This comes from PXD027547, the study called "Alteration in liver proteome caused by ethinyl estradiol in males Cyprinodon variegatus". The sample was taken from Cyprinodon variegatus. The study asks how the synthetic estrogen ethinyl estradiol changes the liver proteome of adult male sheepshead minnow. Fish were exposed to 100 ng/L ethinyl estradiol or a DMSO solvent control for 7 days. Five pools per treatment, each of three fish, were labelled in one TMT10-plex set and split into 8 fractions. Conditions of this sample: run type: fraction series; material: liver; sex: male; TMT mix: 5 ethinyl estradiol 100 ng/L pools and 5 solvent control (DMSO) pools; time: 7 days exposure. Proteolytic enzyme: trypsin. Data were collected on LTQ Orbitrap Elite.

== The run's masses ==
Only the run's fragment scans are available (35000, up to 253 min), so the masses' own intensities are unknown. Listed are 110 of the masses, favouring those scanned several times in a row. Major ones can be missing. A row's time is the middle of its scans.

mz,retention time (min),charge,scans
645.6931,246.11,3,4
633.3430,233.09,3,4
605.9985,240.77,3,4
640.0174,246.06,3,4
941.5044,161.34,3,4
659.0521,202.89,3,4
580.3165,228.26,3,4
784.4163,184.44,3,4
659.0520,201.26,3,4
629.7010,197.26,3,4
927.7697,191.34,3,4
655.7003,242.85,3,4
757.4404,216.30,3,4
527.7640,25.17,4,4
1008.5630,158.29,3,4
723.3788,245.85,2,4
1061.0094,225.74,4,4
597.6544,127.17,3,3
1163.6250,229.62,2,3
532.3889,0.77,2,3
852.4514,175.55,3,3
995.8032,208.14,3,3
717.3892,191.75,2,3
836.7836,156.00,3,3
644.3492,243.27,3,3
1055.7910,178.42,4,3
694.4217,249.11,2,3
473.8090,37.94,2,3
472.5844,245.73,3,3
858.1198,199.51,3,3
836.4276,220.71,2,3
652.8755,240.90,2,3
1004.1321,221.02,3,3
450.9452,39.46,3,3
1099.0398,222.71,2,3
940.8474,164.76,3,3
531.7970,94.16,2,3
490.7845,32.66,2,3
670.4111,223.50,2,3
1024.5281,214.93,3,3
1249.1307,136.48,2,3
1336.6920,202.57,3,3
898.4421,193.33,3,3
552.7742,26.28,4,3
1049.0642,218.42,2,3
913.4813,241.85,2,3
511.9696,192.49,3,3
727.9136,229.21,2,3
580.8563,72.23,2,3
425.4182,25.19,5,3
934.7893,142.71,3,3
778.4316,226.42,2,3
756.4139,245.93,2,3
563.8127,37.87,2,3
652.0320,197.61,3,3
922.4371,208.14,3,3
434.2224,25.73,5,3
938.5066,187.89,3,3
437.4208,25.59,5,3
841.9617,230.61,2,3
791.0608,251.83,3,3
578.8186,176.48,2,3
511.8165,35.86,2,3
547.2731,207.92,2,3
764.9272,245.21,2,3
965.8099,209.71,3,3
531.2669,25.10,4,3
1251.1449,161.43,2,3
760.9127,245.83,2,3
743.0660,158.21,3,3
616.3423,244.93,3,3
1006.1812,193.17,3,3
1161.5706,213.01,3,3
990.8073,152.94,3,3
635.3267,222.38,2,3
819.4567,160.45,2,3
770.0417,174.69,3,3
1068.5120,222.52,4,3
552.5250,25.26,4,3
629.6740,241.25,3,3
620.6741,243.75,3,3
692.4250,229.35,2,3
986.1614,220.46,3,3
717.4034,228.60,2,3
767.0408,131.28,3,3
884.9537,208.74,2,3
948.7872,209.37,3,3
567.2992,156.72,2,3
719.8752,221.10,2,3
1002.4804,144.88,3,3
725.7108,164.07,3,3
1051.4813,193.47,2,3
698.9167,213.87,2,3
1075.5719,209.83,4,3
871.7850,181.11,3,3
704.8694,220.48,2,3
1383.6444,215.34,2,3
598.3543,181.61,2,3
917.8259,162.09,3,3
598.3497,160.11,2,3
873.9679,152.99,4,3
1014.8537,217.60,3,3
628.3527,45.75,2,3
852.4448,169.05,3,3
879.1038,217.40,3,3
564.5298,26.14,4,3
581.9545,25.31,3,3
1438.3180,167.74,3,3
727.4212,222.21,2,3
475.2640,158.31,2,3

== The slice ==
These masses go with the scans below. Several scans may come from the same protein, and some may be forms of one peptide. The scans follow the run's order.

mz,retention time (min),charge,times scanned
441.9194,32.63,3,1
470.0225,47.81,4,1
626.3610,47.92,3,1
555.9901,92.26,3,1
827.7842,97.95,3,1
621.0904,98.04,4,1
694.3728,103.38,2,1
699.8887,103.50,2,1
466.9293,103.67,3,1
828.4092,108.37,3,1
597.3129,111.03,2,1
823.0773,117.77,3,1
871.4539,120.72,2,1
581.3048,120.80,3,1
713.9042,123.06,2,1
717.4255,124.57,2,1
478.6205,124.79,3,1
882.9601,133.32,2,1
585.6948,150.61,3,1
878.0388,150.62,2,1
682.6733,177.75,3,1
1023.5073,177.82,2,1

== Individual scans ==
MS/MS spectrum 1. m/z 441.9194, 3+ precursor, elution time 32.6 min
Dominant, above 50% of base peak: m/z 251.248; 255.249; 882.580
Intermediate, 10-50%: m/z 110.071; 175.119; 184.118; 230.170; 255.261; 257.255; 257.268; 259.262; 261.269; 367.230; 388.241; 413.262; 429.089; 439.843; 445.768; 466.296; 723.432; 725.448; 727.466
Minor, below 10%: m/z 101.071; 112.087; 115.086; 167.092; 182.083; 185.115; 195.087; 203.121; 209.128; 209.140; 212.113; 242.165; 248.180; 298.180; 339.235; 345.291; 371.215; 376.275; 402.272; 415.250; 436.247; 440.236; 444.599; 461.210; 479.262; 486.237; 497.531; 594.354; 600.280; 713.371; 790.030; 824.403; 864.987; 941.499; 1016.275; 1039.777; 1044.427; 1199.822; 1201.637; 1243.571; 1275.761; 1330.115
Possible peptides:
  [TMT6plex]-HVQLNDGRR, probability 50%
  something else, probability 50%
From: alcohol dehydrogenase (NADP(+)) (A0A3Q2DG47), if the peptide is right
Peak labels: b1 367.230, cleaved tag 230.170, imm H 110.071, y3 388.241, b2 466.296, y1 175.119, b1²⁺ 184.118, y3-NH3 371.215, a1 339.235, imm Q 101.071, y6-NH3 713.371, prec-NH3³⁺ 436.247, imm R-NH3 112.087, y5-NH3 600.280, y8²⁺ 479.262, y4-NH3 486.237, b3 594.354

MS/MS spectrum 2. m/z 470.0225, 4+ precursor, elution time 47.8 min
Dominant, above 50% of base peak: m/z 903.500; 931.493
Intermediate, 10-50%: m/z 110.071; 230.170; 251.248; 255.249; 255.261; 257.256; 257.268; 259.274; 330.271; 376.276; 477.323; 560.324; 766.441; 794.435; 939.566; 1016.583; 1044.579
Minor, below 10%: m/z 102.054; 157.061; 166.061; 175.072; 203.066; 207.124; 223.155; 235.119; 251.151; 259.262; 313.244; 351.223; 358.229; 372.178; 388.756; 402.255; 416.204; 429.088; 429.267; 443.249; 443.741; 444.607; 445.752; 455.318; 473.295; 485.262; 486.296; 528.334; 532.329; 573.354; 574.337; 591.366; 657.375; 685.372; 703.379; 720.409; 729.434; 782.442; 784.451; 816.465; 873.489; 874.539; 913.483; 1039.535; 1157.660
Possible peptides:
  SDK[TMT6plex]PHHILENTK[TMT6plex], probability 99%
From: alcohol dehydrogenase (NADP(+)) (A0A3Q2DG47)
Peak labels: a6 903.500, b6 931.493, cleaved tag 230.170, b5 794.435, imm H 110.071, y1 376.276, a5 766.441, b3 560.324, a7 1016.583, y2 477.323, b7 1044.579, y3 591.366, y3-NH3 574.337, internal-PHH 372.178, a2 175.072, internal-K[TMT6plex]PHH 729.434, y4-NH3 703.379, imm E 102.054, b6-H2O 913.483, b2 203.066, b8 1157.660, a3 532.329, y4 720.409, y5-NH3 816.465, b4 657.375, y3-H2O 573.354, internal-PHHI 485.262

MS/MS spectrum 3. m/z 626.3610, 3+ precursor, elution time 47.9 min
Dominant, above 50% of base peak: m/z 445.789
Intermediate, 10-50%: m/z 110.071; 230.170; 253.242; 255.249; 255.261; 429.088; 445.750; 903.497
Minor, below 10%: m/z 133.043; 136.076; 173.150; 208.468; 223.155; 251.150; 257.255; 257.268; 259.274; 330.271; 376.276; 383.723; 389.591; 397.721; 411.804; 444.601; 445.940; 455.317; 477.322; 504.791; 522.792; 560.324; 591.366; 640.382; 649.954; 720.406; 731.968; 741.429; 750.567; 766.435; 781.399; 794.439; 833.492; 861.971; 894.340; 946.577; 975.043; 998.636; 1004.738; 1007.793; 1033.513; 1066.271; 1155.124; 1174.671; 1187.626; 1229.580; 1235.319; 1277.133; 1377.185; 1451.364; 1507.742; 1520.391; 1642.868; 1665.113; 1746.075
The same neutral mass as scan 2, in a different charge state and at about the same time. Recurring here: that scan's b3, b5, y1, y2, y3 and y4.
Possible peptides:
  SDK[TMT6plex]PHHILENTK[TMT6plex], probability 90%
From: alcohol dehydrogenase (NADP(+)) (A0A3Q2DG47)
Peak labels: cleaved tag 230.170, imm H 110.071, b5 794.439, y5 833.492, a5 766.435, b3 560.324, y4 720.406, y1 376.276, y2 477.322, y3 591.366, b7²⁺ 522.792, y6 946.577, b5²⁺ 397.721

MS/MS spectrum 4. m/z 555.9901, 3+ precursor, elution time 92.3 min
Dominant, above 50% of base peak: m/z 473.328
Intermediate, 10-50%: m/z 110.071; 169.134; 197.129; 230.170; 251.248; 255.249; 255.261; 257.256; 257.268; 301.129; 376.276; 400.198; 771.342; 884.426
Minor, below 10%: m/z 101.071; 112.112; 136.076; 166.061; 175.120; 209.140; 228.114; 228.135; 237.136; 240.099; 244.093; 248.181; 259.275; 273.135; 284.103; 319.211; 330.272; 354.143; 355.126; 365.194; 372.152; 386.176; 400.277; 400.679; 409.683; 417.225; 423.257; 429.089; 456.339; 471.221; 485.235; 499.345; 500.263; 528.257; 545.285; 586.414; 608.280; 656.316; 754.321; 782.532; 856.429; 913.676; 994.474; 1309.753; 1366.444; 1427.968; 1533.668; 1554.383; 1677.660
Possible peptides:
  YHVQQDIPVIPK[TMT6plex], probability 99%
From: alcohol dehydrogenase (NADP(+)) (A0A3Q2DG47)
Peak labels: y2 473.328, b2 301.129, y1 376.276, b6 771.342, cleaved tag 230.170, b3 400.198, internal-PV-CO 169.134, internal-PV 197.129, b7 884.426, imm H 110.071, b4 528.257, y3 586.414, a2 273.135, internal-VQQD 471.221, imm Y 136.076, a7 856.429, b5 656.316, internal-VQ 228.135, internal-HV-CO 209.140, internal-QD 244.093, internal-QQD 372.152, b6-NH3 754.321, internal-HV 237.136, imm Q 101.071, y5 782.532, b6²⁺ 386.176, internal-HVQ 365.194, internal-QQDI 485.235, a4 500.263

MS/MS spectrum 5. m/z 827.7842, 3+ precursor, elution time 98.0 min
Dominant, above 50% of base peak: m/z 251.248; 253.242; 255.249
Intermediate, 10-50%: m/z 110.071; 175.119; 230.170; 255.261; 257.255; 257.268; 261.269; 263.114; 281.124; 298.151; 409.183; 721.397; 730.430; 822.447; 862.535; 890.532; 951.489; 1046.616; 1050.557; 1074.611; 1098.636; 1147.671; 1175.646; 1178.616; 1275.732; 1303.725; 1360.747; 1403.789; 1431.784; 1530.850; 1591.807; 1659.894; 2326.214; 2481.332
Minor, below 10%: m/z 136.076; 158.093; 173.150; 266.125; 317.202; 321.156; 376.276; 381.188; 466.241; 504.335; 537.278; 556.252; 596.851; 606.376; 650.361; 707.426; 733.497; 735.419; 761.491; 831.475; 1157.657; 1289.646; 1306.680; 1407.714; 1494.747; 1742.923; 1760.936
Possible peptides:
  [TMT6plex]-SSK[TMT6plex]EPSTQGAVETAIAAGYR, probability 99%
From: alcohol dehydrogenase (NADP(+)) (A0A3Q2DG47)
Peak labels: b9 1360.747, cleaved tag 230.170, b10 1431.784, y16 1591.807, b4 890.532, y8 822.447, y12 1178.616, prec 2481.332, y9 951.489, a4 862.535, a10 1403.789, b11 1530.850, b8 1303.725, b6 1074.611, y1 175.119, b12 1659.894, y10 1050.557, y7 721.397, a8 1275.732, y5 537.278, y13 1306.680, b13-H2O 1742.923, y6 650.361, b13 1760.936, b3 761.491, y14 1407.714, imm Y 136.076, a3 733.497, b7-H2O 1157.657, y13-NH3 1289.646, y1-NH3 158.093, b1 317.202, y15 1494.747, y4 466.241, y2-NH3 321.156

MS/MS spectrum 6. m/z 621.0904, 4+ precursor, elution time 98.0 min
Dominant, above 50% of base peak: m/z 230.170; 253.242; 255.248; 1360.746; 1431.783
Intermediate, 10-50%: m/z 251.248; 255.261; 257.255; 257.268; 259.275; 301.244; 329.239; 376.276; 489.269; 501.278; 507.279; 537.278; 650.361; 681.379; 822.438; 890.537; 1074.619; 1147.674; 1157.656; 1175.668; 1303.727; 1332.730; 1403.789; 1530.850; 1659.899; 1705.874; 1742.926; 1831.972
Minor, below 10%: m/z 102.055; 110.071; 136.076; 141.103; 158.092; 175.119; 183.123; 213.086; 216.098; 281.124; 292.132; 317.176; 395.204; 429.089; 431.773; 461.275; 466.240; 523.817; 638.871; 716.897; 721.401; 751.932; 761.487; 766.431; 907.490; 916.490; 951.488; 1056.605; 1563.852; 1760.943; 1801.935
The same neutral mass as scan 5, in a different charge state and at about the same time. The peaks in common include scan 5's b13, y1, y4, y5, y6, y7, y8 and y9.
Possible peptides:
  [TMT6plex]-SSK[TMT6plex]EPSTQGAVETAIAAGYR, probability 99%
From: alcohol dehydrogenase (NADP(+)) (A0A3Q2DG47)
Peak labels: b9 1360.746, b10 1431.783, cleaved tag 230.170, b4 890.537, b8 1303.727, b11 1530.850, b12 1659.899, a10 1403.789, b6 1074.619, b7 1175.668, y5 537.278, b14 1831.972, y6 650.361, b13-H2O 1742.926, b7-H2O 1157.656, a7 1147.674, y8 822.438, b13 1760.943, b6-H2O 1056.605, y7 721.401, y4 466.240, b3 761.487, b14-H2O²⁺ 907.490, y1 175.119, y9 951.488, imm Y 136.076, imm E 102.055, y1-NH3 158.092, y3 395.204, b14²⁺ 916.490

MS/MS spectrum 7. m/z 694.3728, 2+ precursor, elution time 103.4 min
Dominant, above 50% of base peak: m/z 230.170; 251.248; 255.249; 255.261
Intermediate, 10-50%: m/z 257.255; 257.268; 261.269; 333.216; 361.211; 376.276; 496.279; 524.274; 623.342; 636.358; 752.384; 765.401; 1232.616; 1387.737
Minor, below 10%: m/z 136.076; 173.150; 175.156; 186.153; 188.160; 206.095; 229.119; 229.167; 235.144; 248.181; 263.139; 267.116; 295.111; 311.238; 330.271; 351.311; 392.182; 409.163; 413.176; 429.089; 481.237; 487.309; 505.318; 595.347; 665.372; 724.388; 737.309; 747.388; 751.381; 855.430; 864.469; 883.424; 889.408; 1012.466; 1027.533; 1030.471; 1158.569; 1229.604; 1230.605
Possible peptides:
  [TMT6plex]-MYVEMEK[TMT6plex], probability 99%
From: Phytanoyl-CoA dioxygenase, peroxisomal (A0A3Q2DMJ9)
Peak labels: cleaved tag 230.170, b1 361.211, b2 524.274, a1 333.216, b4 752.384, y1 376.276, b3 623.342, prec 1387.737, y3 636.358, y4 765.401, a2 496.279, y6 1027.533, y2 505.318, a3 595.347, y5 864.469, imm Y 136.076, a4 724.388, b5 883.424, b6 1012.466, internal-YVE 392.182, a5 855.430, y4-H2O 747.388, y2-H2O 487.309

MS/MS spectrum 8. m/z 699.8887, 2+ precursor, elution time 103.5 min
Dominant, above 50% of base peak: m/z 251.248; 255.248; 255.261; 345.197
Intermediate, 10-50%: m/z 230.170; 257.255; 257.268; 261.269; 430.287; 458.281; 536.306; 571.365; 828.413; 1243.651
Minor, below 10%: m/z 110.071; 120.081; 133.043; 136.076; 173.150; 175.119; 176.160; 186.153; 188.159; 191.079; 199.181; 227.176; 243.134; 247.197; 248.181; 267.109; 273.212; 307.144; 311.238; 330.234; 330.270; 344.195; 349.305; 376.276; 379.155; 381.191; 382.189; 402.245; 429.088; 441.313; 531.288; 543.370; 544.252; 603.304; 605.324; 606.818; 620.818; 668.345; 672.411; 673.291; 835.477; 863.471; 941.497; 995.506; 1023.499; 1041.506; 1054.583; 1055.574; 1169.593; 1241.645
Possible peptides:
  [TMT6plex]-DLIEYC[Carbamidomethyl]K[TMT6plex], probability 55%
  something else, probability 45%
From: alcohol dehydrogenase (NADP(+)) (A0A3Q2DG47), if the peptide is right
Peak labels: b1 345.197, cleaved tag 230.170, b2 458.281, a2 430.287, b3 571.365, y4 828.413, y2 536.306, y1 376.276, a3 543.370, b5 863.471, y5 941.497, a5 835.477, y6 1054.583, imm Y 136.076, a6 995.506, b6 1023.499, imm C(cam) 133.043

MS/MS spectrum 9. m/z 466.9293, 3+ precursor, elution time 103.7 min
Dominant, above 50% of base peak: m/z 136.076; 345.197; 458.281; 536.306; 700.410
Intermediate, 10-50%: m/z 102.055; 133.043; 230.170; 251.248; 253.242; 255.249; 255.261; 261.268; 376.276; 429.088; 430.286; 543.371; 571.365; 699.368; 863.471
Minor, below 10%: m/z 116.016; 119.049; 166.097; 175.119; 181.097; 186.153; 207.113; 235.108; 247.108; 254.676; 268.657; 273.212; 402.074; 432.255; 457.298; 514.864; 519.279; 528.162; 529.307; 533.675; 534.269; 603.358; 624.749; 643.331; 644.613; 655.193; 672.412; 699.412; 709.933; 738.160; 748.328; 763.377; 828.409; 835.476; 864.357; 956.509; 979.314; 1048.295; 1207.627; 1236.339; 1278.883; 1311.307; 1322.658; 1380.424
Possible peptides:
  [TMT6plex]-DLIEYC[Carbamidomethyl]K[TMT6plex], probability 90%
From: alcohol dehydrogenase (NADP(+)) (A0A3Q2DG47)
Peak labels: b2 458.281, b4 700.410, y2 536.306, imm Y 136.076, b1 345.197, b3 571.365, y1 376.276, a2 430.286, y3 699.368, cleaved tag 230.170, b5 863.471, imm E 102.055, imm C(cam) 133.043, a3 543.371, a4 672.412, a5 835.476, y4 828.409, y2-NH3 519.279, y2²⁺ 268.657

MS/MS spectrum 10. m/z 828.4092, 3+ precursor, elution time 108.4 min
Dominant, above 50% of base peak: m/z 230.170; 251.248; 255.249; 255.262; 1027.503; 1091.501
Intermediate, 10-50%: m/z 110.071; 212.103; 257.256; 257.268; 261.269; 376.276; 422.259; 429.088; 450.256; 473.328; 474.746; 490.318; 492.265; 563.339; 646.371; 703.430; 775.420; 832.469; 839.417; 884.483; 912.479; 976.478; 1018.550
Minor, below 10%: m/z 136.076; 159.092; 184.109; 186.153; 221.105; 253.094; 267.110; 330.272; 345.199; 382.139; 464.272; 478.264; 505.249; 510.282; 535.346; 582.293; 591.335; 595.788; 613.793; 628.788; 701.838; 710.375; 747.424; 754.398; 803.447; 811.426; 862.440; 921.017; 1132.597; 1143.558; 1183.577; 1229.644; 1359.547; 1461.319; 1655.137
Possible peptides:
  [TMT6plex]-GYLM[Oxidation]EHDYPNWEGGVNK[TMT6plex], probability 99%
From: Phytanoyl-CoA dioxygenase, peroxisomal (A0A3Q2DMJ9)
Peak labels: b7-CH4SO 1027.503, b7 1091.501, cleaved tag 230.170, y5 703.430, b5-CH4SO 775.420, imm H 110.071, b6-CH4SO 912.479, b3 563.339, y2 490.318, b5 839.417, b2 450.256, y1 376.276, y6 832.469, a2 422.259, b6 976.478, y7 1018.550, a3 535.346, imm W 159.092, y9 1229.644, b4 710.375, a5 811.426, imm Y 136.076, y8 1132.597

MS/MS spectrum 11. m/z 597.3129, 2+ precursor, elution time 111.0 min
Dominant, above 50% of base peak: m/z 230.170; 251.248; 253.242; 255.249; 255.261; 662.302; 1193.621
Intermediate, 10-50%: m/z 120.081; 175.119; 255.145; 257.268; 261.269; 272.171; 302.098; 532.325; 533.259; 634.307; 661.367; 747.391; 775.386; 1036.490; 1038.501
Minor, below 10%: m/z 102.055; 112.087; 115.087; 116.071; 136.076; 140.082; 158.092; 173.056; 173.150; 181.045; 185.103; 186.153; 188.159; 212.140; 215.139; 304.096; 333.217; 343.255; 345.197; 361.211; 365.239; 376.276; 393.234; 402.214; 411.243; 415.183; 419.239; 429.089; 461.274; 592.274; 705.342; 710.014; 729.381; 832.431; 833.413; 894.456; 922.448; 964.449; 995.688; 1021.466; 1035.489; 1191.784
Possible peptides:
  [TMT6plex]-MGDELFPR, probability 99%
From: alcohol dehydrogenase (NADP(+)) (A0A3Q2DG47)
Peak labels: prec 1193.621, b4 662.302, cleaved tag 230.170, y2-NH3 255.145, b3 533.259, imm F 120.081, b5 775.386, y5 661.367, a5 747.391, a4 634.307, y2 272.171, y1 175.119, y4 532.325, internal-GDE 302.098, y3 419.239, y7 833.413, y3-NH3 402.214, y1-NH3 158.092, imm R-NH3 112.087, internal-GDEL 415.183, b1 361.211, a1 333.217, imm E 102.055, b6 922.448, a6 894.456

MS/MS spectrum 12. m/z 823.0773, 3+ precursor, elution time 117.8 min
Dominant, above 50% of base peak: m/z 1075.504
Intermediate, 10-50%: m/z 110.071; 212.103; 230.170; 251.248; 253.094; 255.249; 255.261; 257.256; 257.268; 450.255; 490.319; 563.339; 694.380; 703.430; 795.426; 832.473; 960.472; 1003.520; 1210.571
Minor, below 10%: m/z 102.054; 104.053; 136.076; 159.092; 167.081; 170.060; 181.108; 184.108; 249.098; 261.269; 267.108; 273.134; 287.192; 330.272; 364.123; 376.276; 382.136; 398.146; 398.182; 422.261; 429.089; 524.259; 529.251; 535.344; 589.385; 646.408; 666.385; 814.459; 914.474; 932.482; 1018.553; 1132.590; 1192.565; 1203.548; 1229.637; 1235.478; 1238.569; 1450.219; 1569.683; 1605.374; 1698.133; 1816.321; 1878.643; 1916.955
Against scan 10, this peptide measures about 16.00 Da lighter. The peaks in common include that scan's b3, y1, y2, y5, y6, y7, y8 and y9. Moved by the same mass: scan 10's b4 to 694.380, b6 to 960.472, b7 to 1075.504.
Possible peptides:
  [TMT6plex]-GYLMEHDYPNWEGGVNK[TMT6plex], probability 99%
From: Phytanoyl-CoA dioxygenase, peroxisomal (A0A3Q2DMJ9)
Peak labels: b7 1075.504, b4 694.380, imm H 110.071, b3 563.339, cleaved tag 230.170, y5 703.430, b6 960.472, y2 490.319, b2 450.255, y6 832.473, internal-PN 212.103, internal-HD 253.094, a8 1210.571, y1 376.276, a3 535.344, b8 1238.569, internal-EHD 382.136, a4 666.385, y7 1018.553, y3 589.385, imm Y 136.076, imm W 159.092, a2 422.261, y4 646.408, a6 932.482, y6-H2O 814.459, b1 287.192, imm M 104.053, imm E 102.054, internal-EHD-H2O 364.123, internal-PN-CO 184.108, y8 1132.590, internal-EH 267.108, internal-PNW 398.182, y9 1229.637, internal-EH-H2O 249.098, b7-H2O²⁺ 529.251, internal-MEH 398.146

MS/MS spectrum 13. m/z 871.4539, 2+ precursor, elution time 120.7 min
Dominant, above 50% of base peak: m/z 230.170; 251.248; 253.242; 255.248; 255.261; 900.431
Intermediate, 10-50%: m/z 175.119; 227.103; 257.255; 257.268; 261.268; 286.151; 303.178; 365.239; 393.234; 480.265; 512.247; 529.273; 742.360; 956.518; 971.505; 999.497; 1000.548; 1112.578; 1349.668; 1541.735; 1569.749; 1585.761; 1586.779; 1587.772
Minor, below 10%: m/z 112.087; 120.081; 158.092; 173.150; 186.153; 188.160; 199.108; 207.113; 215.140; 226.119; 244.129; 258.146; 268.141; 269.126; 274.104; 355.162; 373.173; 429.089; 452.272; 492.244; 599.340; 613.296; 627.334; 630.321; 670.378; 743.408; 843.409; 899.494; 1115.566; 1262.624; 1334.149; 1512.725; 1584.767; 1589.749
Possible peptides:
  [TMT6plex]-YSFDTGVLTPEQR, probability 99%
From: Phytanoyl-CoA dioxygenase, peroxisomal (A0A3Q2DMJ9)
Peak labels: cleaved tag 230.170, b6 900.431, y2 303.178, y9 1000.548, b4 742.360, y4 529.273, y4-NH3 512.247, b1 393.234, y1 175.119, a1 365.239, a7 971.505, b7 999.497, y12 1349.668, b2 480.265, y2-NH3 286.151, internal-PE 227.103, b8 1112.578, b5 843.409, internal-TP 199.108, y10 1115.566, y5 630.321, y5-NH3 613.296, b3 627.334, y1-NH3 158.092, y6 743.408, internal-PEQ 355.162, y8 899.494, a2 452.272, internal-DTGV 373.173, a3 599.340, imm R-NH3 112.087, internal-TGV 258.146, imm F 120.081, internal-LT 215.140, internal-DTG 274.104

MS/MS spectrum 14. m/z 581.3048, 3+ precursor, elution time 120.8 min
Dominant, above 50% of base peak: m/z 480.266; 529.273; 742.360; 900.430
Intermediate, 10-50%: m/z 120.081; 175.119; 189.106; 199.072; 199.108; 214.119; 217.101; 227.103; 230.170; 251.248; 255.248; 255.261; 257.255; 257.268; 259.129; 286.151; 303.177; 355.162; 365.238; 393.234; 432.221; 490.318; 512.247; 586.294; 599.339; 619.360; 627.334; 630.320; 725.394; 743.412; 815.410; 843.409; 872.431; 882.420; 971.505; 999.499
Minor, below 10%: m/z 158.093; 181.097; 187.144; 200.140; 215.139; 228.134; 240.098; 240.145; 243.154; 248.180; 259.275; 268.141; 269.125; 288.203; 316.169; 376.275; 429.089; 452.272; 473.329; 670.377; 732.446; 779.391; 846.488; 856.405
The same neutral mass as scan 13, at another charge and at about the same time. Shared peaks include that scan's b5, b6, b7, y1, y2, y4, y5 and y6.
Possible peptides:
  [TMT6plex]-YSFDTGVLTPEQR, probability 99%
From: Phytanoyl-CoA dioxygenase, peroxisomal (A0A3Q2DMJ9)
Peak labels: y4 529.273, b6 900.430, b4 742.360, b2 480.266, y5 630.320, b3 627.334, cleaved tag 230.170, y6 743.412, y2 303.177, b5 843.409, b1 393.234, imm F 120.081, y1 175.119, y4-NH3 512.247, a7 971.505, a3 599.339, b7 999.499, y6-H2O 725.394, a1 365.238, y3 432.221, b6-H2O 882.420, a5 815.410, y2-NH3 286.151, a6 872.431, internal-PE 227.103, internal-TP 199.108, internal-PEQ 355.162, internal-TP-H2O 181.097, a2 452.272, internal-LT 215.139, internal-LT-CO 187.144, y1-NH3 158.093

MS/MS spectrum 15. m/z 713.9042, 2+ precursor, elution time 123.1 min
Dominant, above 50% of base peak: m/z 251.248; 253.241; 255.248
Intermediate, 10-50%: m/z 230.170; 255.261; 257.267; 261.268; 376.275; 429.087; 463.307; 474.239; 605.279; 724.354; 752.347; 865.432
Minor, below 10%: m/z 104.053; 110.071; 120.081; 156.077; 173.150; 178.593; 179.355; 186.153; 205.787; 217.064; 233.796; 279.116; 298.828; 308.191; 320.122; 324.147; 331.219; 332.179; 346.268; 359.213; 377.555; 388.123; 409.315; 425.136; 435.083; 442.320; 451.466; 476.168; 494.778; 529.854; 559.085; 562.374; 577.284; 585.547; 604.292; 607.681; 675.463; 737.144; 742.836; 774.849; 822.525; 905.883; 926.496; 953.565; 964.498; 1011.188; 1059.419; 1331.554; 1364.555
Possible peptides:
  [TMT6plex]-EDMFIVSK[TMT6plex], probability 99%
From: alcohol dehydrogenase (NADP(+)) (A0A3Q2DG47)
Peak labels: b2 474.239, cleaved tag 230.170, b4 752.347, b3 605.279, b5 865.432, a4 724.354, y2 463.307, y1 376.275, y3 562.374, b1 359.213, a1 331.219, imm F 120.081, y6 953.565, b6 964.498, y5 822.525, y4 675.463, imm M 104.053, a3 577.284

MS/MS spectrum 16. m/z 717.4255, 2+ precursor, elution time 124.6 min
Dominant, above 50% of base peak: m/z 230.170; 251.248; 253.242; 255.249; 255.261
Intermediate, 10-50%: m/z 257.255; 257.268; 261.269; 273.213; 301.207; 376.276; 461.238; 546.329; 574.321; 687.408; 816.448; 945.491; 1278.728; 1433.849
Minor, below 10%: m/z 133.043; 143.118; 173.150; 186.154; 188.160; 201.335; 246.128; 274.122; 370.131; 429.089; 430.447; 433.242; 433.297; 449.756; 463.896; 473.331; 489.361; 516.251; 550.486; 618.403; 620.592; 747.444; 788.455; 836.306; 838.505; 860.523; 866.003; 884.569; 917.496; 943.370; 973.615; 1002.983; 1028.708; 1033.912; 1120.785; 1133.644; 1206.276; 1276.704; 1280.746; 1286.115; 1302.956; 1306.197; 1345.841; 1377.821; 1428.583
Possible peptides:
  [TMT6plex]-AC[Carbamidomethyl]LLEEIK[TMT6plex], probability 99%
From: alcohol dehydrogenase (NADP(+)) (A0A3Q2DG47)
Peak labels: cleaved tag 230.170, b4 687.408, b3 574.321, b2 461.238, b6 945.491, b5 816.448, a3 546.329, prec 1433.849, y1 376.276, a1 273.213, b1 301.207, y4 747.444, a2 433.242, y3 618.403, y5 860.523, a5 788.455, y2 489.361, y7 1133.644, y6 973.615, internal-C[Carbamidomethyl]LLE 516.251, imm C(cam) 133.043, a6 917.496

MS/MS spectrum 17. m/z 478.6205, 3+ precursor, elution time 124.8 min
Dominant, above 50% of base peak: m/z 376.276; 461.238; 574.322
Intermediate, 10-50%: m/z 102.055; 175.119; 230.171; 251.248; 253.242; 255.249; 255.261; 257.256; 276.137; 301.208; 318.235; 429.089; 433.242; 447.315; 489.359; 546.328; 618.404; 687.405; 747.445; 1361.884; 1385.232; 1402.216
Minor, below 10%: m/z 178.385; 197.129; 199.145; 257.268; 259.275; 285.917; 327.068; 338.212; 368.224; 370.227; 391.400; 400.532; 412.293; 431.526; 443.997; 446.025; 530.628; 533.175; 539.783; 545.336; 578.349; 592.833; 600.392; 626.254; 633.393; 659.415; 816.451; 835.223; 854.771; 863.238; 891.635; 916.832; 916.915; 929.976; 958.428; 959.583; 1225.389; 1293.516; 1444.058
Same neutral mass as scan 16, in a different charge state and at about the same time. Shared peaks include scan 16's b2, b3, b4, b5, y1, y2, y3 and y4.
Possible peptides:
  [TMT6plex]-AC[Carbamidomethyl]LLEEIK[TMT6plex], probability 99%
From: alcohol dehydrogenase (NADP(+)) (A0A3Q2DG47)
Peak labels: b2 461.238, b3 574.322, y1 376.276, a3 546.328, cleaved tag 230.171, y2 489.359, b4 687.405, y4 747.445, a2 433.242, y3 618.404, imm E 102.055, b1 301.208, a4 659.415, y3-H2O 600.392, b5 816.451

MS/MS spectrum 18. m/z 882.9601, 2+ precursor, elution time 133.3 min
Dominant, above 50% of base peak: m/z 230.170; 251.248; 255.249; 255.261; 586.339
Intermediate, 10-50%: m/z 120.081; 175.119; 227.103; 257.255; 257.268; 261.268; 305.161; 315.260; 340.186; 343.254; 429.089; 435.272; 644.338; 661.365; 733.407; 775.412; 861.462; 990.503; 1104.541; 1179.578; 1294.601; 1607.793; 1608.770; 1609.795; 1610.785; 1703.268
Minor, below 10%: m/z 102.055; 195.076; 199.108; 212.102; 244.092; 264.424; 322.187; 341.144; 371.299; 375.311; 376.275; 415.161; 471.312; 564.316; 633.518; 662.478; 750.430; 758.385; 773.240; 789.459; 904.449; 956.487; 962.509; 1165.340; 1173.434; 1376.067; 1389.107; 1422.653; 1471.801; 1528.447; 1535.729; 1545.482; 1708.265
Possible peptides:
  [TMT6plex]-LQDFQENPELFR, probability 99%
From: Phytanoyl-CoA dioxygenase, peroxisomal (A0A3Q2DMJ9)
Peak labels: cleaved tag 230.170, b3 586.339, y1 175.119, y9 1179.578, y5 661.365, b1 343.254, a1 315.260, imm F 120.081, y3 435.272, y6 775.412, b6 990.503, b4 733.407, b7 1104.541, y5-NH3 644.338, y2-NH3 305.161, internal-PEL 340.186, b5 861.462, y10 1294.601, y11 1422.653, y7 904.449, y6-NH3 758.385, a6 962.509, internal-ENP 341.144, y2 322.187, b2 471.312, y4 564.316, imm E 102.055

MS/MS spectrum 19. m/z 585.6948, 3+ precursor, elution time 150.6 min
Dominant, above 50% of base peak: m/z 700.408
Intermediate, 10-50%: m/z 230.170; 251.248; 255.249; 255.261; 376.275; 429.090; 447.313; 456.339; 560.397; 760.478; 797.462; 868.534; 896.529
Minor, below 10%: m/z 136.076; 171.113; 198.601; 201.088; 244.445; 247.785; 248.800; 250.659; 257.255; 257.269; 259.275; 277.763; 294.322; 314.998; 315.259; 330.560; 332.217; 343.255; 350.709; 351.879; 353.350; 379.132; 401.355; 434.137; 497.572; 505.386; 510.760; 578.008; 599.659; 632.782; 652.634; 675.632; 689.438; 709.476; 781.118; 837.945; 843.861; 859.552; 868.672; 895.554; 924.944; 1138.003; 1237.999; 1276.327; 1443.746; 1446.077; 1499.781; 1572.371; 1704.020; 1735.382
Possible peptides:
  [TMT6plex]-LLEDPVVAEIAK[TMT6plex], probability 99%
From: alcohol dehydrogenase (NADP(+)) (A0A3Q2DG47)
Peak labels: b4 700.408, y2 447.313, b5 797.462, b6 896.529, y1 376.275, a6 868.534, y3 560.397, cleaved tag 230.170, y5 760.478, b2 456.339, y4 689.438, y6 859.552, b1 343.255, internal-VA 171.113, internal-AE 201.088, a1 315.259

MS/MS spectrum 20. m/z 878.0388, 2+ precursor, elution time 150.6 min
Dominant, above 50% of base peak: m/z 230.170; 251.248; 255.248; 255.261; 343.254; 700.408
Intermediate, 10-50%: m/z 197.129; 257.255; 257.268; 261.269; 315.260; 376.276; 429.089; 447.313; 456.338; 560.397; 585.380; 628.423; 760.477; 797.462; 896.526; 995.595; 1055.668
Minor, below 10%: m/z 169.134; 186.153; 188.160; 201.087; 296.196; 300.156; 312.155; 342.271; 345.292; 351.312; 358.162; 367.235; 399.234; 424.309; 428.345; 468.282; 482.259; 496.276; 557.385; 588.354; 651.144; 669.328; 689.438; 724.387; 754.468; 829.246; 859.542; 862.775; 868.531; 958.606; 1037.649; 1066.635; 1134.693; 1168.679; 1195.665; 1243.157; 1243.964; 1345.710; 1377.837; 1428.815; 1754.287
The same neutral mass as scan 19, in a different charge state and at about the same time. Recurring here: that scan's b5, b6, y1, y2, y3, y4, y5 and y6.
Possible peptides:
  [TMT6plex]-LLEDPVVAEIAK[TMT6plex], probability 99%
From: alcohol dehydrogenase (NADP(+)) (A0A3Q2DG47)
Peak labels: cleaved tag 230.170, b4 700.408, b1 343.254, a1 315.260, y1 376.276, b3 585.380, y2 447.313, b6 896.526, y5 760.477, b2 456.338, b7 995.595, y3 560.397, y8 1055.668, b5 797.462, y6 859.542, internal-PVVAE 496.276, internal-PVV 296.196, a6 868.531, y4 689.438, internal-DPV 312.155, a3 557.385, a2 428.345, b8 1066.635, internal-PVVA 367.235, internal-LED 358.162, y8-H2O 1037.649, y7 958.606, internal-VAE 300.156

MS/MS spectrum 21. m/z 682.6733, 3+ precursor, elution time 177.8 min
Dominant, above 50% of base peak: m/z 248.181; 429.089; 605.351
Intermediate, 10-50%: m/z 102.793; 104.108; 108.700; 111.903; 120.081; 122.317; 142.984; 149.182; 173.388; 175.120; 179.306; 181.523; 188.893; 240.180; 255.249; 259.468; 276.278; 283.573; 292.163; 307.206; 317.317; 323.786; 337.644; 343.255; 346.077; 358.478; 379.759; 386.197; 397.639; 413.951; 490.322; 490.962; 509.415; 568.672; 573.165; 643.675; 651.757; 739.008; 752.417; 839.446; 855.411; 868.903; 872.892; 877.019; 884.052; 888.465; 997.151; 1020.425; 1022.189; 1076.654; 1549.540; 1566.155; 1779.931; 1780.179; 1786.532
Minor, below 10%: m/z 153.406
Possible peptides:
  [TMT6plex]-IFDFSLTEDDMNTLR, probability 80%
  something else, probability 20%
From: alcohol dehydrogenase (NADP(+)) (A0A3Q2DG47), if the peptide is right
Peak labels: b3 605.351, b5 839.446, b4 752.417, b2 490.322, b1 343.255, imm F 120.081, y1 175.120

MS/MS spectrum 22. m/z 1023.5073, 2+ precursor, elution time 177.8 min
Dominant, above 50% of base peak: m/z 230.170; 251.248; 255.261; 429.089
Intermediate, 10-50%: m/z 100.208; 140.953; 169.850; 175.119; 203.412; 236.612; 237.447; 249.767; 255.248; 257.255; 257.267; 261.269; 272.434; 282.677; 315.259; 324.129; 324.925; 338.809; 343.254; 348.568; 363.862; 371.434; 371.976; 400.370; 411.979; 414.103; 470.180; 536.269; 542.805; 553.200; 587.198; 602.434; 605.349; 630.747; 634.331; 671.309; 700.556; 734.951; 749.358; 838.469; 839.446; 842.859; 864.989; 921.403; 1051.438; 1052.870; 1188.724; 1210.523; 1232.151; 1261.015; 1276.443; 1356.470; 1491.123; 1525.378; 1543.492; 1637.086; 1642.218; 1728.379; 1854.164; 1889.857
Possible peptides:
  [TMT6plex]-IFDFSLTEDDMNTLR, probability 85%
  something else, probability 15%
From: alcohol dehydrogenase (NADP(+)) (A0A3Q2DG47)
Peak labels: cleaved tag 230.170, y5 634.331, y1 175.119, a1 315.259, y6 749.358, b5 839.446, b1 343.254, b3 605.349

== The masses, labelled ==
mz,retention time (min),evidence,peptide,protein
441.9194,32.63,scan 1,[TMT6plex]-HVQLNDGRR (uncertain),"alcohol dehydrogenase (NADP(+)) (A0A3Q2DG47), if the peptide is right"
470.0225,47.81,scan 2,SDK[TMT6plex]PHHILENTK[TMT6plex],alcohol dehydrogenase (NADP(+)) (A0A3Q2DG47)
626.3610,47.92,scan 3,SDK[TMT6plex]PHHILENTK[TMT6plex],alcohol dehydrogenase (NADP(+)) (A0A3Q2DG47)
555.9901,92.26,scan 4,YHVQQDIPVIPK[TMT6plex],alcohol dehydrogenase (NADP(+)) (A0A3Q2DG47)
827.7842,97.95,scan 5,[TMT6plex]-SSK[TMT6plex]EPSTQGAVETAIAAGYR,alcohol dehydrogenase (NADP(+)) (A0A3Q2DG47)
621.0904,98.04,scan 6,[TMT6plex]-SSK[TMT6plex]EPSTQGAVETAIAAGYR,alcohol dehydrogenase (NADP(+)) (A0A3Q2DG47)
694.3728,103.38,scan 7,[TMT6plex]-MYVEMEK[TMT6plex],"Phytanoyl-CoA dioxygenase, peroxisomal (A0A3Q2DMJ9)"
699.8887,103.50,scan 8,[TMT6plex]-DLIEYC[Carbamidomethyl]K[TMT6plex] (uncertain),"alcohol dehydrogenase (NADP(+)) (A0A3Q2DG47), if the peptide is right"
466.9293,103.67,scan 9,[TMT6plex]-DLIEYC[Carbamidomethyl]K[TMT6plex],alcohol dehydrogenase (NADP(+)) (A0A3Q2DG47)
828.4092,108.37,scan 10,[TMT6plex]-GYLM[Oxidation]EHDYPNWEGGVNK[TMT6plex],"Phytanoyl-CoA dioxygenase, peroxisomal (A0A3Q2DMJ9)"
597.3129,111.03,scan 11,[TMT6plex]-MGDELFPR,alcohol dehydrogenase (NADP(+)) (A0A3Q2DG47)
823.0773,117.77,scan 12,[TMT6plex]-GYLMEHDYPNWEGGVNK[TMT6plex],"Phytanoyl-CoA dioxygenase, peroxisomal (A0A3Q2DMJ9)"
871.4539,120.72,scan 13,[TMT6plex]-YSFDTGVLTPEQR,"Phytanoyl-CoA dioxygenase, peroxisomal (A0A3Q2DMJ9)"
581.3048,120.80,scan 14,[TMT6plex]-YSFDTGVLTPEQR,"Phytanoyl-CoA dioxygenase, peroxisomal (A0A3Q2DMJ9)"
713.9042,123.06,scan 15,[TMT6plex]-EDMFIVSK[TMT6plex],alcohol dehydrogenase (NADP(+)) (A0A3Q2DG47)
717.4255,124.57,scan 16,[TMT6plex]-AC[Carbamidomethyl]LLEEIK[TMT6plex],alcohol dehydrogenase (NADP(+)) (A0A3Q2DG47)
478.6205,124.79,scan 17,[TMT6plex]-AC[Carbamidomethyl]LLEEIK[TMT6plex],alcohol dehydrogenase (NADP(+)) (A0A3Q2DG47)
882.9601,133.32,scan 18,[TMT6plex]-LQDFQENPELFR,"Phytanoyl-CoA dioxygenase, peroxisomal (A0A3Q2DMJ9)"
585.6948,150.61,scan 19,[TMT6plex]-LLEDPVVAEIAK[TMT6plex],alcohol dehydrogenase (NADP(+)) (A0A3Q2DG47)
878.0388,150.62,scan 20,[TMT6plex]-LLEDPVVAEIAK[TMT6plex],alcohol dehydrogenase (NADP(+)) (A0A3Q2DG47)
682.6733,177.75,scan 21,[TMT6plex]-IFDFSLTEDDMNTLR (uncertain),"alcohol dehydrogenase (NADP(+)) (A0A3Q2DG47), if the peptide is right"
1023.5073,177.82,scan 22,[TMT6plex]-IFDFSLTEDDMNTLR,alcohol dehydrogenase (NADP(+)) (A0A3Q2DG47)

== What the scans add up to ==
- Scans 2, 3, 4, 5, 6, 9, 11, 15, 16, 17, 19, 20 and 22: 9 peptides of alcohol dehydrogenase (NADP(+)) (A0A3Q2DG47). These scans cover residues 28-47, 77-84, 125-132, 199-205, 236-247, 260-298 and 306-313 of its 321 residues. Scans 1, 8 and 21 may belong here too.
- Scans 7, 10, 12, 13, 14 and 18: 4 peptides of Phytanoyl-CoA dioxygenase, peroxisomal (A0A3Q2DMJ9). These scans cover residues 42-54, 117-128, 211-227 and 242-248 of its 333 residues.